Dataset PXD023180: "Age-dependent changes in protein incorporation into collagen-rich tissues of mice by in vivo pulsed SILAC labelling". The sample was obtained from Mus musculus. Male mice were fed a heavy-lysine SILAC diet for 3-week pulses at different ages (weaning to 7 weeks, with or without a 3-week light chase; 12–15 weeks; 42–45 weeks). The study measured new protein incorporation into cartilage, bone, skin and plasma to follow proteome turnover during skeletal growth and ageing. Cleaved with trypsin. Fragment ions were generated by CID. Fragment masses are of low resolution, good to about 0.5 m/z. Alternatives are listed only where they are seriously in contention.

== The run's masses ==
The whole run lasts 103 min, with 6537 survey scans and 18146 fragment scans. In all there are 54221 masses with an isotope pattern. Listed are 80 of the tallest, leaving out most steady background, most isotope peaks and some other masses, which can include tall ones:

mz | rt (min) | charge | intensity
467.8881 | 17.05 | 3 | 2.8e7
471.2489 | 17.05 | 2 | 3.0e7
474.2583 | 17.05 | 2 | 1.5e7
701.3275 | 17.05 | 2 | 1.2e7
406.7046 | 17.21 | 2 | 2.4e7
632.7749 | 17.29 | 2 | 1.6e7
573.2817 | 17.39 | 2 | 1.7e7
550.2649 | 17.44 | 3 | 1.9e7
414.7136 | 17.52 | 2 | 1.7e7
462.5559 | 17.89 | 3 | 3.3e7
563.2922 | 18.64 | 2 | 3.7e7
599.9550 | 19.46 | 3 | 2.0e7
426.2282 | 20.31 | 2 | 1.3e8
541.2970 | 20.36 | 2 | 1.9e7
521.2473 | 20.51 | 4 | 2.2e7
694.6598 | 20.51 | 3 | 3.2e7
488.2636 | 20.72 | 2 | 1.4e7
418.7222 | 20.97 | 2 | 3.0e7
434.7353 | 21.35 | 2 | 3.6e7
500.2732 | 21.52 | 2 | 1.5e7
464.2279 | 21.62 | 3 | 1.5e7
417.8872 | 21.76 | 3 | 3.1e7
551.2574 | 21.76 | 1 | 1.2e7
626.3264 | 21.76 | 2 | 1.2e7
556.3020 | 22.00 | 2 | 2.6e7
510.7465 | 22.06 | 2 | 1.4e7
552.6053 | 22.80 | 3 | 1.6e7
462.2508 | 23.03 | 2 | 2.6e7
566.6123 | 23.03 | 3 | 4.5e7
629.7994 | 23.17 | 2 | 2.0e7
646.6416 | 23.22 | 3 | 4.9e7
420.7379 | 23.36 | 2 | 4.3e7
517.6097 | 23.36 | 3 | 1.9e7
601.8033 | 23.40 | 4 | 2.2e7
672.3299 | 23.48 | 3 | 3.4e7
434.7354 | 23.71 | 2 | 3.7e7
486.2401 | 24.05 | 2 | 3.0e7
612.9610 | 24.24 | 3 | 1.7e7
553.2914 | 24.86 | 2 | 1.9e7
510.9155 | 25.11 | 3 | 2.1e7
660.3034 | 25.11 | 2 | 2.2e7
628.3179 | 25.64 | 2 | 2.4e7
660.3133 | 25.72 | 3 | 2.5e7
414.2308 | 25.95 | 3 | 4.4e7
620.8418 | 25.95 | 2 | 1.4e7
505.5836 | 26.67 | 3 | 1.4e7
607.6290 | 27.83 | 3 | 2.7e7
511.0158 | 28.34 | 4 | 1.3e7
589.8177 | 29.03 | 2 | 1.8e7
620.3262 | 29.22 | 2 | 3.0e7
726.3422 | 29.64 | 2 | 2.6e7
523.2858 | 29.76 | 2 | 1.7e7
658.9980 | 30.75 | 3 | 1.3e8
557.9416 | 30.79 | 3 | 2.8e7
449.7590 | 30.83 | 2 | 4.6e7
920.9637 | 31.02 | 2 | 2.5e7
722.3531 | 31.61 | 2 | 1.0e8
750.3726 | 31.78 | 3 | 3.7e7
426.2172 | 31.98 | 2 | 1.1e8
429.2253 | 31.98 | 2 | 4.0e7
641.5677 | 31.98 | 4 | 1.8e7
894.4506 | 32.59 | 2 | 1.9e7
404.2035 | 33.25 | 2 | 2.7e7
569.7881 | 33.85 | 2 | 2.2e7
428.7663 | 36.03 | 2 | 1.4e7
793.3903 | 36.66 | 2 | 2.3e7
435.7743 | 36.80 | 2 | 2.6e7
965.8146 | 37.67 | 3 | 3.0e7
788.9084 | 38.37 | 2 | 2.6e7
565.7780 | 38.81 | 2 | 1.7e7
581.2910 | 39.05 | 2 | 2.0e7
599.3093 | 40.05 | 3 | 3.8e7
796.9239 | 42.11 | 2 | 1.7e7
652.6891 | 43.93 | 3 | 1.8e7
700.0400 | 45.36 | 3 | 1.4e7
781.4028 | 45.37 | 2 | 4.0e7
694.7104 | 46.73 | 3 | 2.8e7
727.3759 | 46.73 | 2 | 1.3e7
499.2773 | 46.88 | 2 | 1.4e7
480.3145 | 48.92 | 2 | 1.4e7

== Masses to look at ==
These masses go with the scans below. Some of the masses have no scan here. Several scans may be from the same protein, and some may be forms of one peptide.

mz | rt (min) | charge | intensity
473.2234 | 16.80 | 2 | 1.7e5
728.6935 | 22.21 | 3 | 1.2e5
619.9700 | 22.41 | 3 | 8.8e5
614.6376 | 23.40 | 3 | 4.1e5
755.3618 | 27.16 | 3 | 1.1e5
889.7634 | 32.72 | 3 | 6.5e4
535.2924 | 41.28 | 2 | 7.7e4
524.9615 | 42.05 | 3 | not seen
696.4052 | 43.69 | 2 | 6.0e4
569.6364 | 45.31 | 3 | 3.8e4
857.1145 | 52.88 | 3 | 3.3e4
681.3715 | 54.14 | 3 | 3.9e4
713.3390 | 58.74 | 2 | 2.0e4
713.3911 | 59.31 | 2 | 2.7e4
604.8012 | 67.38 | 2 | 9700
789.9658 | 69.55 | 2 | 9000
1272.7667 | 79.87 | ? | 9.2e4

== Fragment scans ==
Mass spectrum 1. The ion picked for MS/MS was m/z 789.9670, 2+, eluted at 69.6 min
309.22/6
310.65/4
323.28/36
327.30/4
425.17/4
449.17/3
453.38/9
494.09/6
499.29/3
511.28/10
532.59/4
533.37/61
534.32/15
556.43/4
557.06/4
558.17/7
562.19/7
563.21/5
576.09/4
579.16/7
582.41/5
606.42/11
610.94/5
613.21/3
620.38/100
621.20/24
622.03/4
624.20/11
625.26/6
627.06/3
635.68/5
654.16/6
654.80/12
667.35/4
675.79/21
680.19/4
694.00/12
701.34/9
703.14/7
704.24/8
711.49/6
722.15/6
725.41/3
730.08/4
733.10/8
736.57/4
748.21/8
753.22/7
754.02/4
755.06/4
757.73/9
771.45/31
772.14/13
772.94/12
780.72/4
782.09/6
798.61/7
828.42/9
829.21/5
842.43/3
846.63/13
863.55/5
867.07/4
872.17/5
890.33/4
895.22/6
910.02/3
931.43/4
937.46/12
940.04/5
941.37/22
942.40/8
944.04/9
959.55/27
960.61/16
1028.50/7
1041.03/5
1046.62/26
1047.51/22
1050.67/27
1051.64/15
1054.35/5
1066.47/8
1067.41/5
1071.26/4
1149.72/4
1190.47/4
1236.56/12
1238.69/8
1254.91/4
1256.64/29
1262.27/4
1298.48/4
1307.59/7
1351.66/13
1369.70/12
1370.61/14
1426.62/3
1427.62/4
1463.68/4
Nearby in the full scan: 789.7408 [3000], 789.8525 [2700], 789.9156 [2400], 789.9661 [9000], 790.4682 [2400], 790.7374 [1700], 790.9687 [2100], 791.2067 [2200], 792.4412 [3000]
Leading candidate: SALASVIM[Oxidation]GLSPILGK[Label:13C(6)] (confidence 0.99)
Ion assignments: y6 620.38, y5 533.37, y3 323.28, b8-H2O 771.45, b13 1256.64, b10 959.55, y10 1050.67, b11 1046.62, y6 isotope 621.20, b10 isotope 960.61, y5 isotope 534.32, y10 isotope 1051.64, b14-H2O 1351.66, b14 1369.70, y9 937.46, b6-H2O 511.28, b9-H2O 828.42, b13-H2O 1238.69, b11-H2O 1028.50, y11 1149.72

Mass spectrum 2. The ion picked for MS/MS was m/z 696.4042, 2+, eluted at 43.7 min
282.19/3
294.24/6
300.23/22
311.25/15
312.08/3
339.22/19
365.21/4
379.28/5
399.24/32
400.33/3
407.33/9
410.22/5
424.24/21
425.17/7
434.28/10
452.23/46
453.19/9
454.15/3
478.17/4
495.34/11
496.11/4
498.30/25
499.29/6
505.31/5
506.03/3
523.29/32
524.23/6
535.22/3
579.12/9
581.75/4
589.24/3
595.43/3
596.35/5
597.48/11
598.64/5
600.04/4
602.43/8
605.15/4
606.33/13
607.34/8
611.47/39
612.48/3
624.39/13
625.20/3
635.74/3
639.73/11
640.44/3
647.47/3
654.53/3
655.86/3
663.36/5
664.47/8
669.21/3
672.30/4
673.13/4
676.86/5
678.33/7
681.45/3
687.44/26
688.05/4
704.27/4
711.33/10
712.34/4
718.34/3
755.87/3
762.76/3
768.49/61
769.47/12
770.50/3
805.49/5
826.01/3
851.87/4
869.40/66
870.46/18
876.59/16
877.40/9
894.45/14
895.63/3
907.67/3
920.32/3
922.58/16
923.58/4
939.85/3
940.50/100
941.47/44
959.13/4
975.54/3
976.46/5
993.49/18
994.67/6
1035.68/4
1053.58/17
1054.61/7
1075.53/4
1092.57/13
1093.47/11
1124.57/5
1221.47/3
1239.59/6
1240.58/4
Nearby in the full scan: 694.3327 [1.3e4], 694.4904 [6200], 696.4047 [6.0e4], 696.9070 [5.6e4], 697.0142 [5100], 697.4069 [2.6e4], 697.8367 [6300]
Leading candidate: LGPALATGNVVVM[Oxidation]K[Label:13C(6)] (confidence 0.99)
Ion assignments: y9 940.50, y8 869.40, y7 768.49, b5 452.23, y9 isotope 941.47, y12^2 611.47, b6 523.29, y3 399.24, prec-H2O^2 687.44, y4 498.30, y2 300.23, a5 424.24, b4 339.22, y8 isotope 870.46, b11 993.49, y10 1053.58, y9-H2O 922.58, a4 311.25, b10 894.45, b7-H2O 606.33, b12 1092.57, b7 624.39, y7 isotope 769.47, a6 495.34, b12 isotope 1093.47, y5 597.48, y6 711.33, b5-H2O 434.28, b5 isotope 453.19, y10 isotope 1054.61, b6 isotope 524.23, b13 1239.59, b11 isotope 994.67, y4 isotope 499.29, b11-NH3 976.46, b6-H2O 505.31, y5 isotope 598.64, a7 596.35, y11 1124.57, b8-H2O 663.36, b12-NH3 1075.53, y9-H2O isotope 923.58, b13 isotope 1240.58, y6 isotope 712.34, y3 isotope 400.33, y2-H2O 282.19, b7 isotope 625.20, b8 681.45, b11-H2O 975.54, b10 isotope 895.63

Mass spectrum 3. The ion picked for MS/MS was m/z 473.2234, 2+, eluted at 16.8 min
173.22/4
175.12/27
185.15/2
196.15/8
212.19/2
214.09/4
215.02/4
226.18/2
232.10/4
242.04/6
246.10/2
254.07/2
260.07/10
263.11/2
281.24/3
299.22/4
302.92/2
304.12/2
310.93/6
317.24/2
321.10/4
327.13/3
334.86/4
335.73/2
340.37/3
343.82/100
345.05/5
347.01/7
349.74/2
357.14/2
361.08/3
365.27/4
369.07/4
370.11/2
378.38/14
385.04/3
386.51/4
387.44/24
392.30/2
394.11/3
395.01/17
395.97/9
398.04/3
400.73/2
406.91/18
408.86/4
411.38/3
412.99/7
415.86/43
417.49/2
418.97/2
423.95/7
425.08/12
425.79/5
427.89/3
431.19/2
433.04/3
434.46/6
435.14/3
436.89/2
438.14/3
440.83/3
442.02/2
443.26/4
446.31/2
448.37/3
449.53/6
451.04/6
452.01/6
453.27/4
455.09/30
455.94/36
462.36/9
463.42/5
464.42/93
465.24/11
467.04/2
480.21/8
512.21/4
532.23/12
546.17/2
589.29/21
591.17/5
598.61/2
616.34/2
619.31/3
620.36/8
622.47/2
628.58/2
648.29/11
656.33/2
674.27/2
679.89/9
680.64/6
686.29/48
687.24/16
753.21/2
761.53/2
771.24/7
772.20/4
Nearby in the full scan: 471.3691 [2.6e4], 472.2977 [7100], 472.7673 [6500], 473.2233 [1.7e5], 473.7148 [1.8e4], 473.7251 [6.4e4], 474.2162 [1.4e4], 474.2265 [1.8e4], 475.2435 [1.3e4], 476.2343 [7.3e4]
Leading candidate: DGSPGGKGDR (confidence 0.99)
Ion assignments: y7^2 343.82, prec-H2O^2 464.42, y7 686.29, y9^2 415.86, y1 175.12, y8^2 387.44, y6 589.29, y9-H2O^2 406.91, y7 isotope 687.24, y8-H2O^2 378.38, y5 532.23, b3 260.07, b9 771.24, b3-H2O 242.04, a3 232.10, b9 isotope 772.20, b4 357.14, b8 656.33

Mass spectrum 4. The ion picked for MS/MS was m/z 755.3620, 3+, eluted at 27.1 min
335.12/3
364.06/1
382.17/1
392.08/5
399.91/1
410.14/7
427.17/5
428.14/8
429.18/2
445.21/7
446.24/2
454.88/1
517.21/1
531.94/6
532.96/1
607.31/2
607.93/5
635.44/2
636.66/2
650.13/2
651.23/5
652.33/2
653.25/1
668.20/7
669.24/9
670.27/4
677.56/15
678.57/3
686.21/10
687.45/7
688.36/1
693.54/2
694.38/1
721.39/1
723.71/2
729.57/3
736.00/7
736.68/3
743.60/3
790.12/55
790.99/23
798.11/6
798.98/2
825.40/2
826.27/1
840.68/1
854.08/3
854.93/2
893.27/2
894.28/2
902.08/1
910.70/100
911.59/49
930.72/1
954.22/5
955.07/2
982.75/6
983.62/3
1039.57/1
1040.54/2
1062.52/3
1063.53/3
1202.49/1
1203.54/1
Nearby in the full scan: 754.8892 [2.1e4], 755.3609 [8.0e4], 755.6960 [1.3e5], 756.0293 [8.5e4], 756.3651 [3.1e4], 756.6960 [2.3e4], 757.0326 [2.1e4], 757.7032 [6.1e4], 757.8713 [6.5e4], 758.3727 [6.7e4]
Leading candidate: GENGSP[Oxidation]GAPGAPGHPGPP[Oxidation]GPVGPSGK (confidence 0.25); or GENGSP[Oxidation]GAPGAPGHPGPPGPVGP[Oxidation]SGK (confidence 0.10); or anything else (confidence 0.65)
Ion assignments, taking the likeliest candidate: y21^2 or b21^2 910.70, y18^2 790.12, y15^2 677.56, b8 686.21, b8-NH3 669.24, b5-NH3 or y5-NH3 428.14, y23^2 982.75, y12^2 531.94, y22^2 954.22, b8-NH3 isotope 670.27, y20^2 854.08, y12 1062.52, b11-NH3 894.28, y19^2 825.40

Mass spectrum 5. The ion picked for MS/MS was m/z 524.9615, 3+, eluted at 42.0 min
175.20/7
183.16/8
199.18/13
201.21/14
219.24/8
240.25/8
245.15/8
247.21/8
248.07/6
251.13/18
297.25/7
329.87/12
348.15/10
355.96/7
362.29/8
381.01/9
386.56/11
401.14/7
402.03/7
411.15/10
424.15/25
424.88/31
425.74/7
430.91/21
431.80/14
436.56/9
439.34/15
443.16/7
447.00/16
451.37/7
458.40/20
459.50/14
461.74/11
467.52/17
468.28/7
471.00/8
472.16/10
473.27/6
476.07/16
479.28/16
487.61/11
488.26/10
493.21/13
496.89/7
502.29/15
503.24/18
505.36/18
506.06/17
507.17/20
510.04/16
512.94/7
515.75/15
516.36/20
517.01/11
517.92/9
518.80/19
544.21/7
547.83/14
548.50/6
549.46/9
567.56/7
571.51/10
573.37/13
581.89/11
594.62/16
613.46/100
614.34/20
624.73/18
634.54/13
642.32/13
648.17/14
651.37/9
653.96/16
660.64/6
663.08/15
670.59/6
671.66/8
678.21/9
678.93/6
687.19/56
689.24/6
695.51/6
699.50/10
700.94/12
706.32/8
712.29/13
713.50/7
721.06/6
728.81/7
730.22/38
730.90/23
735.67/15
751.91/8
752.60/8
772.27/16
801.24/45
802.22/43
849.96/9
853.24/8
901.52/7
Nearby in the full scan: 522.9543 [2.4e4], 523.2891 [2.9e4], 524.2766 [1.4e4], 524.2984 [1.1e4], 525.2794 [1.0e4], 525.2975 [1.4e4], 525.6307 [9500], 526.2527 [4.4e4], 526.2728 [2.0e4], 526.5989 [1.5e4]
Leading candidate: ISM[Oxidation]PEIDLNLK[Label:13C(6)]GSK[Label:13C(6)] (confidence 0.98)
Ion assignments: y11^2 613.46, b6 687.19, y13^2 730.22, b8^2 or y12^3 458.40, b3 348.15, y2 240.25, y3 297.25, y5 544.21

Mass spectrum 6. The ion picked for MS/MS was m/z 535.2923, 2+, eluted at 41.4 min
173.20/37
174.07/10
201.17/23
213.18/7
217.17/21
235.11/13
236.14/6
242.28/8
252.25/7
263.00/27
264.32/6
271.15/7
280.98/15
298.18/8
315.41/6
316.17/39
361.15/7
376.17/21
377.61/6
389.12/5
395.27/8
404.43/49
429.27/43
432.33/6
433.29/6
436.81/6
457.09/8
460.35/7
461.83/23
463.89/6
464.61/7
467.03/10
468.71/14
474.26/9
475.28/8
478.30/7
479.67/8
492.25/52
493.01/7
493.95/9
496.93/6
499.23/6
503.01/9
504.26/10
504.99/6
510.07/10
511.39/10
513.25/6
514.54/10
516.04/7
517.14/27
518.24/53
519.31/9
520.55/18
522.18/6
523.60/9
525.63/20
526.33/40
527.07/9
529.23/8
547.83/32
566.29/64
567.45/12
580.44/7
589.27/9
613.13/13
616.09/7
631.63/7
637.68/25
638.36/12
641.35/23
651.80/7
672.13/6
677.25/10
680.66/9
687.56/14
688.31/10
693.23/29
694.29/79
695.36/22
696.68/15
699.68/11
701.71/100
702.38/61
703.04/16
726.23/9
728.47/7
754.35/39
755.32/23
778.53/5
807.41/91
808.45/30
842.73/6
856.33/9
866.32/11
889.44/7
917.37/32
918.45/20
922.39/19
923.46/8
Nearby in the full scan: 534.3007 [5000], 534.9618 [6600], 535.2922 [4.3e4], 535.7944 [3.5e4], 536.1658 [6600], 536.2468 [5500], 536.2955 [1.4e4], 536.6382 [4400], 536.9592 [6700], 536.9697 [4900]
Leading candidate: FDIQHIYK[Label:13C(6)] (confidence 0.99)
Ion assignments: y6 807.41, y5 694.29, y4 566.29, y6^2 404.43, y3 429.27, prec-H2O^2 526.33, y2 316.17, b6 754.35, b7 917.37, y6 isotope 808.45, b2 263.00, y7^2 461.83, b6 isotope 755.32, b5 641.35, y5 isotope 695.36, b3 376.17, b7 isotope 918.45, y7 922.39, a2 235.11, y4 isotope 567.45, b4 504.26, y7 isotope 923.46, y2-H2O 298.18, a7 889.44

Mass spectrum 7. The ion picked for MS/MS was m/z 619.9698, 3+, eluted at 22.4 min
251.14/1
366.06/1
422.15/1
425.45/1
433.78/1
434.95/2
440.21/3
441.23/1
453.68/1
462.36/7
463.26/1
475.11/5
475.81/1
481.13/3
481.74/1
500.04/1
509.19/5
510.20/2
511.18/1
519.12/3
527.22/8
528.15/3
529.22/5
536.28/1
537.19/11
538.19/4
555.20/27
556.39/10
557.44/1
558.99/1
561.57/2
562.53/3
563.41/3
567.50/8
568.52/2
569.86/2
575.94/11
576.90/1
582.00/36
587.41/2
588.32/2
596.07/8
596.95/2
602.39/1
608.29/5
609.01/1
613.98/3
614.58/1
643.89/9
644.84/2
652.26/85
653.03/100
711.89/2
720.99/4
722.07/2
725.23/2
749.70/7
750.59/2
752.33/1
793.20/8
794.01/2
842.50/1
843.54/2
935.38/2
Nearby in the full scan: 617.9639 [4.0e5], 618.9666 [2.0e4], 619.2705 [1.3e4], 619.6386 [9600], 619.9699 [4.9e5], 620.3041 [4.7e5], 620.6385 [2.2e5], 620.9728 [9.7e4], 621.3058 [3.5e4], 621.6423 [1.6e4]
Leading candidate: DGTSGHP[Oxidation]GPIGPP[Oxidation]GPRGNR (confidence 0.65); or anything else (confidence 0.35)
Ion assignments: y13^2 652.26, y18^3 582.00, b6 555.20, b6-H2O 537.19, b6 isotope 556.39, a6 527.22, y12^2 596.07, y11^2 567.50, y16^2 793.20, y15^2 749.70, y9^2 462.36, b6-H2O isotope 538.19, y14^2 720.99, y14^3 481.13, y10^2 519.12

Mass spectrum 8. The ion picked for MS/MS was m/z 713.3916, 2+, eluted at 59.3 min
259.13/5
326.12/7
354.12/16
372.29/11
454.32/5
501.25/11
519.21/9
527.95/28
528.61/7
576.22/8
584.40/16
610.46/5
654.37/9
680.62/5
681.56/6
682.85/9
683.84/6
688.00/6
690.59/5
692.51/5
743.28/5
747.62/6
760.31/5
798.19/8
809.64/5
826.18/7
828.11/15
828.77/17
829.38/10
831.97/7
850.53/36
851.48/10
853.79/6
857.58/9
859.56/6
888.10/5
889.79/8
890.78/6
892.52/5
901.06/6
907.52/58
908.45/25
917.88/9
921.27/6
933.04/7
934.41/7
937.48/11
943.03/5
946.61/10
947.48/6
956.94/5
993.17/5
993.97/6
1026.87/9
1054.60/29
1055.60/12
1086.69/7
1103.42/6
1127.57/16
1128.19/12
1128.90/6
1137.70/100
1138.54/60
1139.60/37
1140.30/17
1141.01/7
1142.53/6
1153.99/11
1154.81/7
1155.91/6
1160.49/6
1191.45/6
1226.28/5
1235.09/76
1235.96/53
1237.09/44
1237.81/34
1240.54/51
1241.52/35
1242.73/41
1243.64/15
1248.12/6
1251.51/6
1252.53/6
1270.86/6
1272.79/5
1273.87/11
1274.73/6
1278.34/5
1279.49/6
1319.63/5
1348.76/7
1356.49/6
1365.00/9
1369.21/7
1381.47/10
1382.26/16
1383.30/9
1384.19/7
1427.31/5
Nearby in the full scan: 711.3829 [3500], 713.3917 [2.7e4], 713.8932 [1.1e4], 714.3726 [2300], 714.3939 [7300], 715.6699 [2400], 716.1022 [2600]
Leading candidate: EEIFGPVM[Oxidation]QILK[Label:13C(6)] (confidence 0.98)
Ion assignments: y8 907.52, y7 850.53, y9 1054.60, y9^2 527.95, y8 isotope 908.45, y10^2 584.40, b3-H2O 354.12, y9 isotope 1055.60, b11 1273.87, b3 372.29, b4-H2O 501.25, y7 isotope 851.48, b4 519.21, y5 654.37, b5 576.22, b10-H2O 1142.53, b11 isotope 1274.73, b10 1160.49, b2 259.13, y8^2 454.32

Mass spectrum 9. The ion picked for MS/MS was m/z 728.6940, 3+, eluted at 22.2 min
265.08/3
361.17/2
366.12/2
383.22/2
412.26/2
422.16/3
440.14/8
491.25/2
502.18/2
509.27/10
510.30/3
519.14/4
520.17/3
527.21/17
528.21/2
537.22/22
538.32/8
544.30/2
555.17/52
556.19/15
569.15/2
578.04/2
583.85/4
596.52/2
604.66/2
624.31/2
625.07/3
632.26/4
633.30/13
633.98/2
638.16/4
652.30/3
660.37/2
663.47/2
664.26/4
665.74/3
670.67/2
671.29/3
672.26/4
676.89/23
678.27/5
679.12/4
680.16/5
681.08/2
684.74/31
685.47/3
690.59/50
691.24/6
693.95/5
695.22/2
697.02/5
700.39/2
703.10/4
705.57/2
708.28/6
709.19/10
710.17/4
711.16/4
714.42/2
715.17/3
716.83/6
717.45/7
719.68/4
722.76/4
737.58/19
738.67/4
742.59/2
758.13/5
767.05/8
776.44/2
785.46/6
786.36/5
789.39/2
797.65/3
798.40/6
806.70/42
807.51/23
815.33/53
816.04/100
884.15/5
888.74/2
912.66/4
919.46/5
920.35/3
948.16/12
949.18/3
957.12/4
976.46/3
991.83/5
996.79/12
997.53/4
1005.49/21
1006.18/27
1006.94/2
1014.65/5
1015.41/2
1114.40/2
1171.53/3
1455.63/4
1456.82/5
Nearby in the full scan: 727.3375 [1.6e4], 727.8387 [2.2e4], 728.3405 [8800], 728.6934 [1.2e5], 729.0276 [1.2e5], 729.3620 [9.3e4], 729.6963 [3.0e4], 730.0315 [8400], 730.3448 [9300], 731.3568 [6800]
Leading candidate: DGTSGHPGPIGPP[Oxidation]GPRGNRGER (confidence 0.55); or DGTSGHPGPIGPPGP[Oxidation]RGNRGER (confidence 0.20); or anything else (confidence 0.25)
Ion assignments, taking the likeliest candidate: y16^2 815.33, b6 555.17, b12^2 or b6-H2O 537.22, b21^2 1005.49, a6 527.21, b6 isotope 556.19, y12^2 633.30, b21-H2O^2 or b21-NH3^2 996.79, b8 709.19, y15^2 767.05, b8-H2O 691.24, b10 919.46, y17^2 884.15, b8 isotope 710.17, b7 652.30, b11 976.46, b10 isotope 920.35

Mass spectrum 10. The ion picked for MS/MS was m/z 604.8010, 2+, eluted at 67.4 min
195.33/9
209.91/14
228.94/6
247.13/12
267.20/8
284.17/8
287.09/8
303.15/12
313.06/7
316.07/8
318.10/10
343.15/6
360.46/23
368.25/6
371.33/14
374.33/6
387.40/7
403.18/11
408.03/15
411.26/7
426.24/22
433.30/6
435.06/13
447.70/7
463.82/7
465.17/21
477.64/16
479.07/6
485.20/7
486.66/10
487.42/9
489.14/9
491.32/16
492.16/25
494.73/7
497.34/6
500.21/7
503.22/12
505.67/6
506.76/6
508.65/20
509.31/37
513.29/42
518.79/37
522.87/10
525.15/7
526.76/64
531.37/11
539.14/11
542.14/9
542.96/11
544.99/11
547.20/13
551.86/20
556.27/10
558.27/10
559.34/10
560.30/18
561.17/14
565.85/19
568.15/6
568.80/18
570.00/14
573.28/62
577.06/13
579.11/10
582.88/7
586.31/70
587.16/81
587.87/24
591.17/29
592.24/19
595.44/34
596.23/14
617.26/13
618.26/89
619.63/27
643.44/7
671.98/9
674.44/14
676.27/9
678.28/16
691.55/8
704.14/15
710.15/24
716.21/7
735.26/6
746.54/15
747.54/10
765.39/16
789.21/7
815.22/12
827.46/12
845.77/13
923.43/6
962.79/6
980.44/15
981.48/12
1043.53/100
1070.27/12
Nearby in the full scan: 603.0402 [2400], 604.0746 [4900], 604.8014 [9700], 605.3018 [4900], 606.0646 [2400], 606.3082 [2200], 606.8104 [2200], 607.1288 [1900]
Leading candidate: DLNTFLHTTF (confidence 0.98)
Ion assignments: b9 1043.53, y5 618.26, b5-H2O 573.28, prec-H2O^2 595.44, b5 591.17, b4-H2O 426.24, y6 765.39, y8 980.44, b6 704.14, y8 isotope 981.48, y2 267.20, y3 368.25, b3 343.15, b2 228.94

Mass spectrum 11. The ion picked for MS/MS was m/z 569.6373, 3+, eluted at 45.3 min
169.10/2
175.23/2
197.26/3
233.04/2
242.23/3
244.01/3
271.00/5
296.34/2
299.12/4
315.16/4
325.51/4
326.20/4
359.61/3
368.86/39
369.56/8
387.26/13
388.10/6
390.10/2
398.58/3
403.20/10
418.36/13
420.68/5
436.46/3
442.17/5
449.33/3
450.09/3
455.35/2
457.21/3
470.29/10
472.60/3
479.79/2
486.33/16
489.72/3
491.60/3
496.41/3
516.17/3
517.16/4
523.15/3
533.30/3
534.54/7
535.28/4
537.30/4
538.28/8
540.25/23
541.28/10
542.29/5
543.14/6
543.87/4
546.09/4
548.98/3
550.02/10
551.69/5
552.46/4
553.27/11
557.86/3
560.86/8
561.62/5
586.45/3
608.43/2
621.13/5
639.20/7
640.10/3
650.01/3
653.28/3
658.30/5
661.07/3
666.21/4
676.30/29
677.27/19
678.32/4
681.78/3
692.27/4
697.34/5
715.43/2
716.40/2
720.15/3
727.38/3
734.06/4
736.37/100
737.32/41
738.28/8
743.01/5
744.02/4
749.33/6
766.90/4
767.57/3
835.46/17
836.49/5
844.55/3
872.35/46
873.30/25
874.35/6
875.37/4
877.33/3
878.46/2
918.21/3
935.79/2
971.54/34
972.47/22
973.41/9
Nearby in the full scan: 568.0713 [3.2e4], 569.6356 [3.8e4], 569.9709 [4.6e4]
Leading candidate: [Carbamyl]-DRPTYPVVPVHLDR (confidence 0.80); or anything else (confidence 0.20)
Ion assignments: y6 736.37, b7 872.35, y6 isotope 737.32, y6^2 368.86, b8 971.54, b5 676.30, b7 isotope 873.30, y4 540.25, b8 isotope 972.47, y7 835.46, b8^2 486.33, b6^2 387.26, y7^2 418.36, y3 403.20, y4 isotope 541.28, y7 isotope 836.49, b5-H2O 658.30, b2 315.16

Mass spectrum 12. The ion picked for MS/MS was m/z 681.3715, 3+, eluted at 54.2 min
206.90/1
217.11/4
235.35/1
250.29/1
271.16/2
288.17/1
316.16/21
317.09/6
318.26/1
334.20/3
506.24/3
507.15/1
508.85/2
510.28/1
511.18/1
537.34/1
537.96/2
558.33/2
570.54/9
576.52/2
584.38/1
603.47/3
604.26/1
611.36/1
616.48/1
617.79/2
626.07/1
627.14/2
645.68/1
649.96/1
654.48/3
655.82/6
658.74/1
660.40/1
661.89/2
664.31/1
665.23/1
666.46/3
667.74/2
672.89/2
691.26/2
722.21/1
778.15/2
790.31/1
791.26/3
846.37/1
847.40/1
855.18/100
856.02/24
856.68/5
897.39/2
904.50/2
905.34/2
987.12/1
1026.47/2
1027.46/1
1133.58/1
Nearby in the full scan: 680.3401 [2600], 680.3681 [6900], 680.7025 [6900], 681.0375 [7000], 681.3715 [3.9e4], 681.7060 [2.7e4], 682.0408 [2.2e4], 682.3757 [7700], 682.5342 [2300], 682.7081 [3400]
Leading candidate: FSVPGFK[Label:13C(6)]AEGPEVDVNLPK[Label:13C(6)] (confidence 0.99)
Ion assignments: y16^2 855.18, b3-H2O 316.16, y16^3 570.54, b2-H2O 217.11, b3 334.20, y17^3 603.47, b12-H2O^2 617.79, y6 691.26, y17^2 904.50, y9^2 508.85, b12^2 627.14, b10 1026.47, y5-H2O 558.33, b10 isotope 1027.46

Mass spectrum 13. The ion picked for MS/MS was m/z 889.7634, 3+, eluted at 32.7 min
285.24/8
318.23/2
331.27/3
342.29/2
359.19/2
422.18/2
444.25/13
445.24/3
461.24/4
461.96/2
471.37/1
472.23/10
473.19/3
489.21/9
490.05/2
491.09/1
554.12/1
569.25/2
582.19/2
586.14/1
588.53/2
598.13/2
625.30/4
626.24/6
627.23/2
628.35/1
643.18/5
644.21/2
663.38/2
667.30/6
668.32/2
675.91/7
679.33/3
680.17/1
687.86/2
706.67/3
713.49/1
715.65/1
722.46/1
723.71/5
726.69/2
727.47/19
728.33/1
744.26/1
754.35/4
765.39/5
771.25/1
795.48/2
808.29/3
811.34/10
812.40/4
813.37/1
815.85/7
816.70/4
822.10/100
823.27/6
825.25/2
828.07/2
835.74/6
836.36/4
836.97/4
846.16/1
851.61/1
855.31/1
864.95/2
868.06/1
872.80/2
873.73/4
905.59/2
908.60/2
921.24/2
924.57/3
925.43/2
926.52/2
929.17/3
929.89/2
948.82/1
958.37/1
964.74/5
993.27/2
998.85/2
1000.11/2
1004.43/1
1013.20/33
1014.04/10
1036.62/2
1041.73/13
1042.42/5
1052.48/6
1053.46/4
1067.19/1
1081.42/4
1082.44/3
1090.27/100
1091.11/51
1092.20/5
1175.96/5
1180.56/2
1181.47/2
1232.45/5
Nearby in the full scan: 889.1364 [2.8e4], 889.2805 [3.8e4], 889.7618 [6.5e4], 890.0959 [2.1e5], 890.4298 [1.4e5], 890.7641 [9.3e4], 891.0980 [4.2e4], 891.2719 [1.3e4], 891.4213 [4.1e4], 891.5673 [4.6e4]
Leading candidate: GFP[Oxidation]GNPGPP[Oxidation]GSPGAAGHQGAIGSP[Oxidation]GPAGPR (confidence 0.65); or anything else (confidence 0.35)
Ion assignments: y28^3 822.10, y25^2 1090.27, y23^2 1013.20, y25^3 727.47, y24^2 1041.73, b5-NH3 472.23, y9 811.34, b5 489.21, b7-NH3 626.24, y12 1052.48, y7 667.30, b7 643.18, y12 isotope 1053.46, b7-H2O 625.30, y9 isotope 812.40, y8 754.35, b5-NH3 isotope 473.19, y10 924.57, b18^2 808.29, y13 1180.56, y7 isotope 668.32, b6-NH3 569.25, b7-NH3 isotope 627.23, b7 isotope 644.21, y10 isotope 925.43, y13 isotope 1181.47, b5 isotope 490.05

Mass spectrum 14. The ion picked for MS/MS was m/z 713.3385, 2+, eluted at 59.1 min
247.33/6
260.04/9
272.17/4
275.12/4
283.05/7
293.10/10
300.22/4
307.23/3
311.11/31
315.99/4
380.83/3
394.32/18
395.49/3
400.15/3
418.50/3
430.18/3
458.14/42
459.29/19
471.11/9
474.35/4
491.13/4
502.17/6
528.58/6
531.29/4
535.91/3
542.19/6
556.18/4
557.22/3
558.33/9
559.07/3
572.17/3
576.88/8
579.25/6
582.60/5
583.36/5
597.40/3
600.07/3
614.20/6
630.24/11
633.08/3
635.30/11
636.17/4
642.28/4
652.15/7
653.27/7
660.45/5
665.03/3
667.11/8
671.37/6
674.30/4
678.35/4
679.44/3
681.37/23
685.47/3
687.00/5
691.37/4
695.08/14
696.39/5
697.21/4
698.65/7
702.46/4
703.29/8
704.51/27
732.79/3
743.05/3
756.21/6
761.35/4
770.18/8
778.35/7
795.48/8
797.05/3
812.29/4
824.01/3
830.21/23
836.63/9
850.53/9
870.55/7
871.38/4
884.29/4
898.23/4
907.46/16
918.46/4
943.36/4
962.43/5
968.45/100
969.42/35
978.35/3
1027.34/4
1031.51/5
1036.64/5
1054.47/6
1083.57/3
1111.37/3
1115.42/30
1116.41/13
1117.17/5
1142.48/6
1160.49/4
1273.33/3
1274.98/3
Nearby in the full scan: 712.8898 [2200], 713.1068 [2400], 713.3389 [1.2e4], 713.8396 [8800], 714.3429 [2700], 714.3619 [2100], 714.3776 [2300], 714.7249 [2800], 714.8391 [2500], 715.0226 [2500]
Leading candidate: M[Oxidation]YFPDVEFDIK[Label:13C(6)] (confidence 0.99)
Ion assignments: y8 968.45, b3 458.14, y8 isotope 969.42, b2 311.11, y9 1115.42, prec-H2O^2 704.51, y9 isotope 1116.41, b2-H2O 293.10, y9^2 558.33, a2 283.05, b5-H2O 652.15, b9-H2O 1142.48, b8-H2O 1027.34, b9 1160.49, b7 898.23, a3 430.18

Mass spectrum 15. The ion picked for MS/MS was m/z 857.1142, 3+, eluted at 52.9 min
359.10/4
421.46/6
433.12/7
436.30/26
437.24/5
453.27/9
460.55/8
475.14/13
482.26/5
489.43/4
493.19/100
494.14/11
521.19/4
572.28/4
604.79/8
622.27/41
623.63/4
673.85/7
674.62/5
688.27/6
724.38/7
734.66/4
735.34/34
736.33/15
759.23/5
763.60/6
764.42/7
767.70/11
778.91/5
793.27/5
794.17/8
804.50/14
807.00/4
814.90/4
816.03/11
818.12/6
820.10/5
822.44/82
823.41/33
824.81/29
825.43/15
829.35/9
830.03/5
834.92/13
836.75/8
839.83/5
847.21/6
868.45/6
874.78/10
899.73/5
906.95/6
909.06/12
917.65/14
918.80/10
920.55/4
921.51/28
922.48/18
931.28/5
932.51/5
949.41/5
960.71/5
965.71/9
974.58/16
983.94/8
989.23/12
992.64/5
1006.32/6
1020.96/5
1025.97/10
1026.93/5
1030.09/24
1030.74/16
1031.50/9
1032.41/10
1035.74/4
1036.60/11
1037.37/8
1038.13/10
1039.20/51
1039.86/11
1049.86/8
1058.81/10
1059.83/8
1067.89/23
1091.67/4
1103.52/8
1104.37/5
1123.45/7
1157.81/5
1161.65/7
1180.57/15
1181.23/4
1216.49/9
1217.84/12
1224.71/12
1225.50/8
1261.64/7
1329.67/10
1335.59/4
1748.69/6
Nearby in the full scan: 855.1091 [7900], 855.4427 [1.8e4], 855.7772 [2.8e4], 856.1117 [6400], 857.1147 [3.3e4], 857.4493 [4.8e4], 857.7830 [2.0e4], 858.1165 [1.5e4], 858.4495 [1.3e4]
Leading candidate: ATIDVSGPK[Label:13C(6)]LDIETSDVSLEGPEGK[Label:13C(6)] (confidence 0.99)
Ion assignments: y5 493.19, y8 822.44, b20^2 1039.20, y6 622.27, y7 735.34, y8 isotope 823.41, b16^2 824.81, y9 921.51, y4 436.30, b20-H2O^2 1030.09, b21^2 1067.89, y9 isotope 922.48, b19^2 974.58, b23^2 1180.57, y7 isotope 736.33, y8-H2O 804.50, b18-H2O^2 909.06, y12 1224.71, y5 isotope 494.14, y10 1036.60, b16-H2O^2 816.03, b15^2 767.70, b17^2 874.78, b19-H2O^2 965.71, b11 1103.52, y11 1123.45, b11 isotope 1104.37, b5-H2O 482.26, y4 isotope 437.24, y13-H2O 1335.59, y20^2 1035.74

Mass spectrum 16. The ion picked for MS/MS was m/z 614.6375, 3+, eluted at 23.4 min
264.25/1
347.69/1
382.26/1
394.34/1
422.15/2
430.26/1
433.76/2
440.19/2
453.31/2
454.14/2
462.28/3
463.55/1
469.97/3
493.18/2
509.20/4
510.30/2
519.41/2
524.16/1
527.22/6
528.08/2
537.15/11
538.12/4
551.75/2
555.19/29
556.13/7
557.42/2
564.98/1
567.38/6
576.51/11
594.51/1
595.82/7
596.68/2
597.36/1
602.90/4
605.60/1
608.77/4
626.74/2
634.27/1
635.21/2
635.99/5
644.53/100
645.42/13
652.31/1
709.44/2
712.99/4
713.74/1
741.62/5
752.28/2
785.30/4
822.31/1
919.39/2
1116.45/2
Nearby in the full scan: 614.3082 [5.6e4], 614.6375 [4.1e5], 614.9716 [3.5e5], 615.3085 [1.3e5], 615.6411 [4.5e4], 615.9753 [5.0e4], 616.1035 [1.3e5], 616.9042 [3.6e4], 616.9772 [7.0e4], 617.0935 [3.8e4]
Leading candidate: DGTSGHPGPIGPP[Oxidation]GPRGNR (confidence 0.35); or anything else (confidence 0.65)
Ion assignments: y13^2 644.53, b6 555.19, y18^3 576.51, b6-H2O or b12^2 537.15, y12^2 595.82, b6 isotope 556.13, a6 527.22, y11^2 567.38, y15^2 741.62, y16^2 785.30, y14^2 712.99, prec-H2O^3 608.77, y9^2 462.28, b8 709.44, y17^3 557.42

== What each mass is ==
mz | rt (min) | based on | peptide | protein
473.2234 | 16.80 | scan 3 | DGSPGGKGDR | Col3a1
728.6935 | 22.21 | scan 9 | DGTSGHPGPIGPP[Oxidation]GPRGNRGER (uncertain) | Col3a1, if the peptide is right
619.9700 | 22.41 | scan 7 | DGTSGHP[Oxidation]GPIGPP[Oxidation]GPRGNR (uncertain) | Col3a1, if the peptide is right
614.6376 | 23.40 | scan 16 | DGTSGHPGPIGPP[Oxidation]GPRGNR (only a guess) | Col3a1, if the peptide is right
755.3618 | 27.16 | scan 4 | GENGSP[Oxidation]GAPGAPGHPGPP[Oxidation]GPVGPSGK (only a guess) | Col3a1, if the peptide is right
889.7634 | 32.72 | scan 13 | GFP[Oxidation]GNPGPP[Oxidation]GSPGAAGHQGAIGSP[Oxidation]GPAGPR (uncertain) | Col3a1, if the peptide is right
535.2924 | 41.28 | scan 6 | FDIQHIYK[Label:13C(6)] | Rnase2b
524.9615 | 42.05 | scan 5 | ISM[Oxidation]PEIDLNLK[Label:13C(6)]GSK[Label:13C(6)] | Ahnak
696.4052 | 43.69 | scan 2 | LGPALATGNVVVM[Oxidation]K[Label:13C(6)] | Aldh2
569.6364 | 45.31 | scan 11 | [Carbamyl]-DRPTYPVVPVHLDR (uncertain) | Rnase2b, if the peptide is right
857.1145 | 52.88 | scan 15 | ATIDVSGPK[Label:13C(6)]LDIETSDVSLEGPEGK[Label:13C(6)] | Ahnak
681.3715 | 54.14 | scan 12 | FSVPGFK[Label:13C(6)]AEGPEVDVNLPK[Label:13C(6)] | Ahnak
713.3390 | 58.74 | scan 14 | M[Oxidation]YFPDVEFDIK[Label:13C(6)] | Ahnak
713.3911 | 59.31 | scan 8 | EEIFGPVM[Oxidation]QILK[Label:13C(6)] | Aldh2
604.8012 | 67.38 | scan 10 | DLNTFLHTTF | Rnase2b
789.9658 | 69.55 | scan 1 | SALASVIM[Oxidation]GLSPILGK[Label:13C(6)] | Ppp2r1a
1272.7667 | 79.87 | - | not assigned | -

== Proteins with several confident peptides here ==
- Scans 2 and 8: 2 peptides of Aldehyde dehydrogenase, mitochondrial (Aldh2, P47738). These scans cover residues 198-211 and 417-428 of its 519 residues.
- Scans 5, 12, 14 and 15: 4 peptides of AHNAK nucleoprotein (Ahnak, E9Q616). These scans cover residues 756-774, 1152-1176, 3021-3034 and 4868-4878 of its 5656 residues.
- Scans 6 and 10: 2 peptides of Ribonuclease 2B (Rnase2b, O35292). These scans cover residues 34-41 and 63-72 of its 155 residues. Scan 11 may belong here too.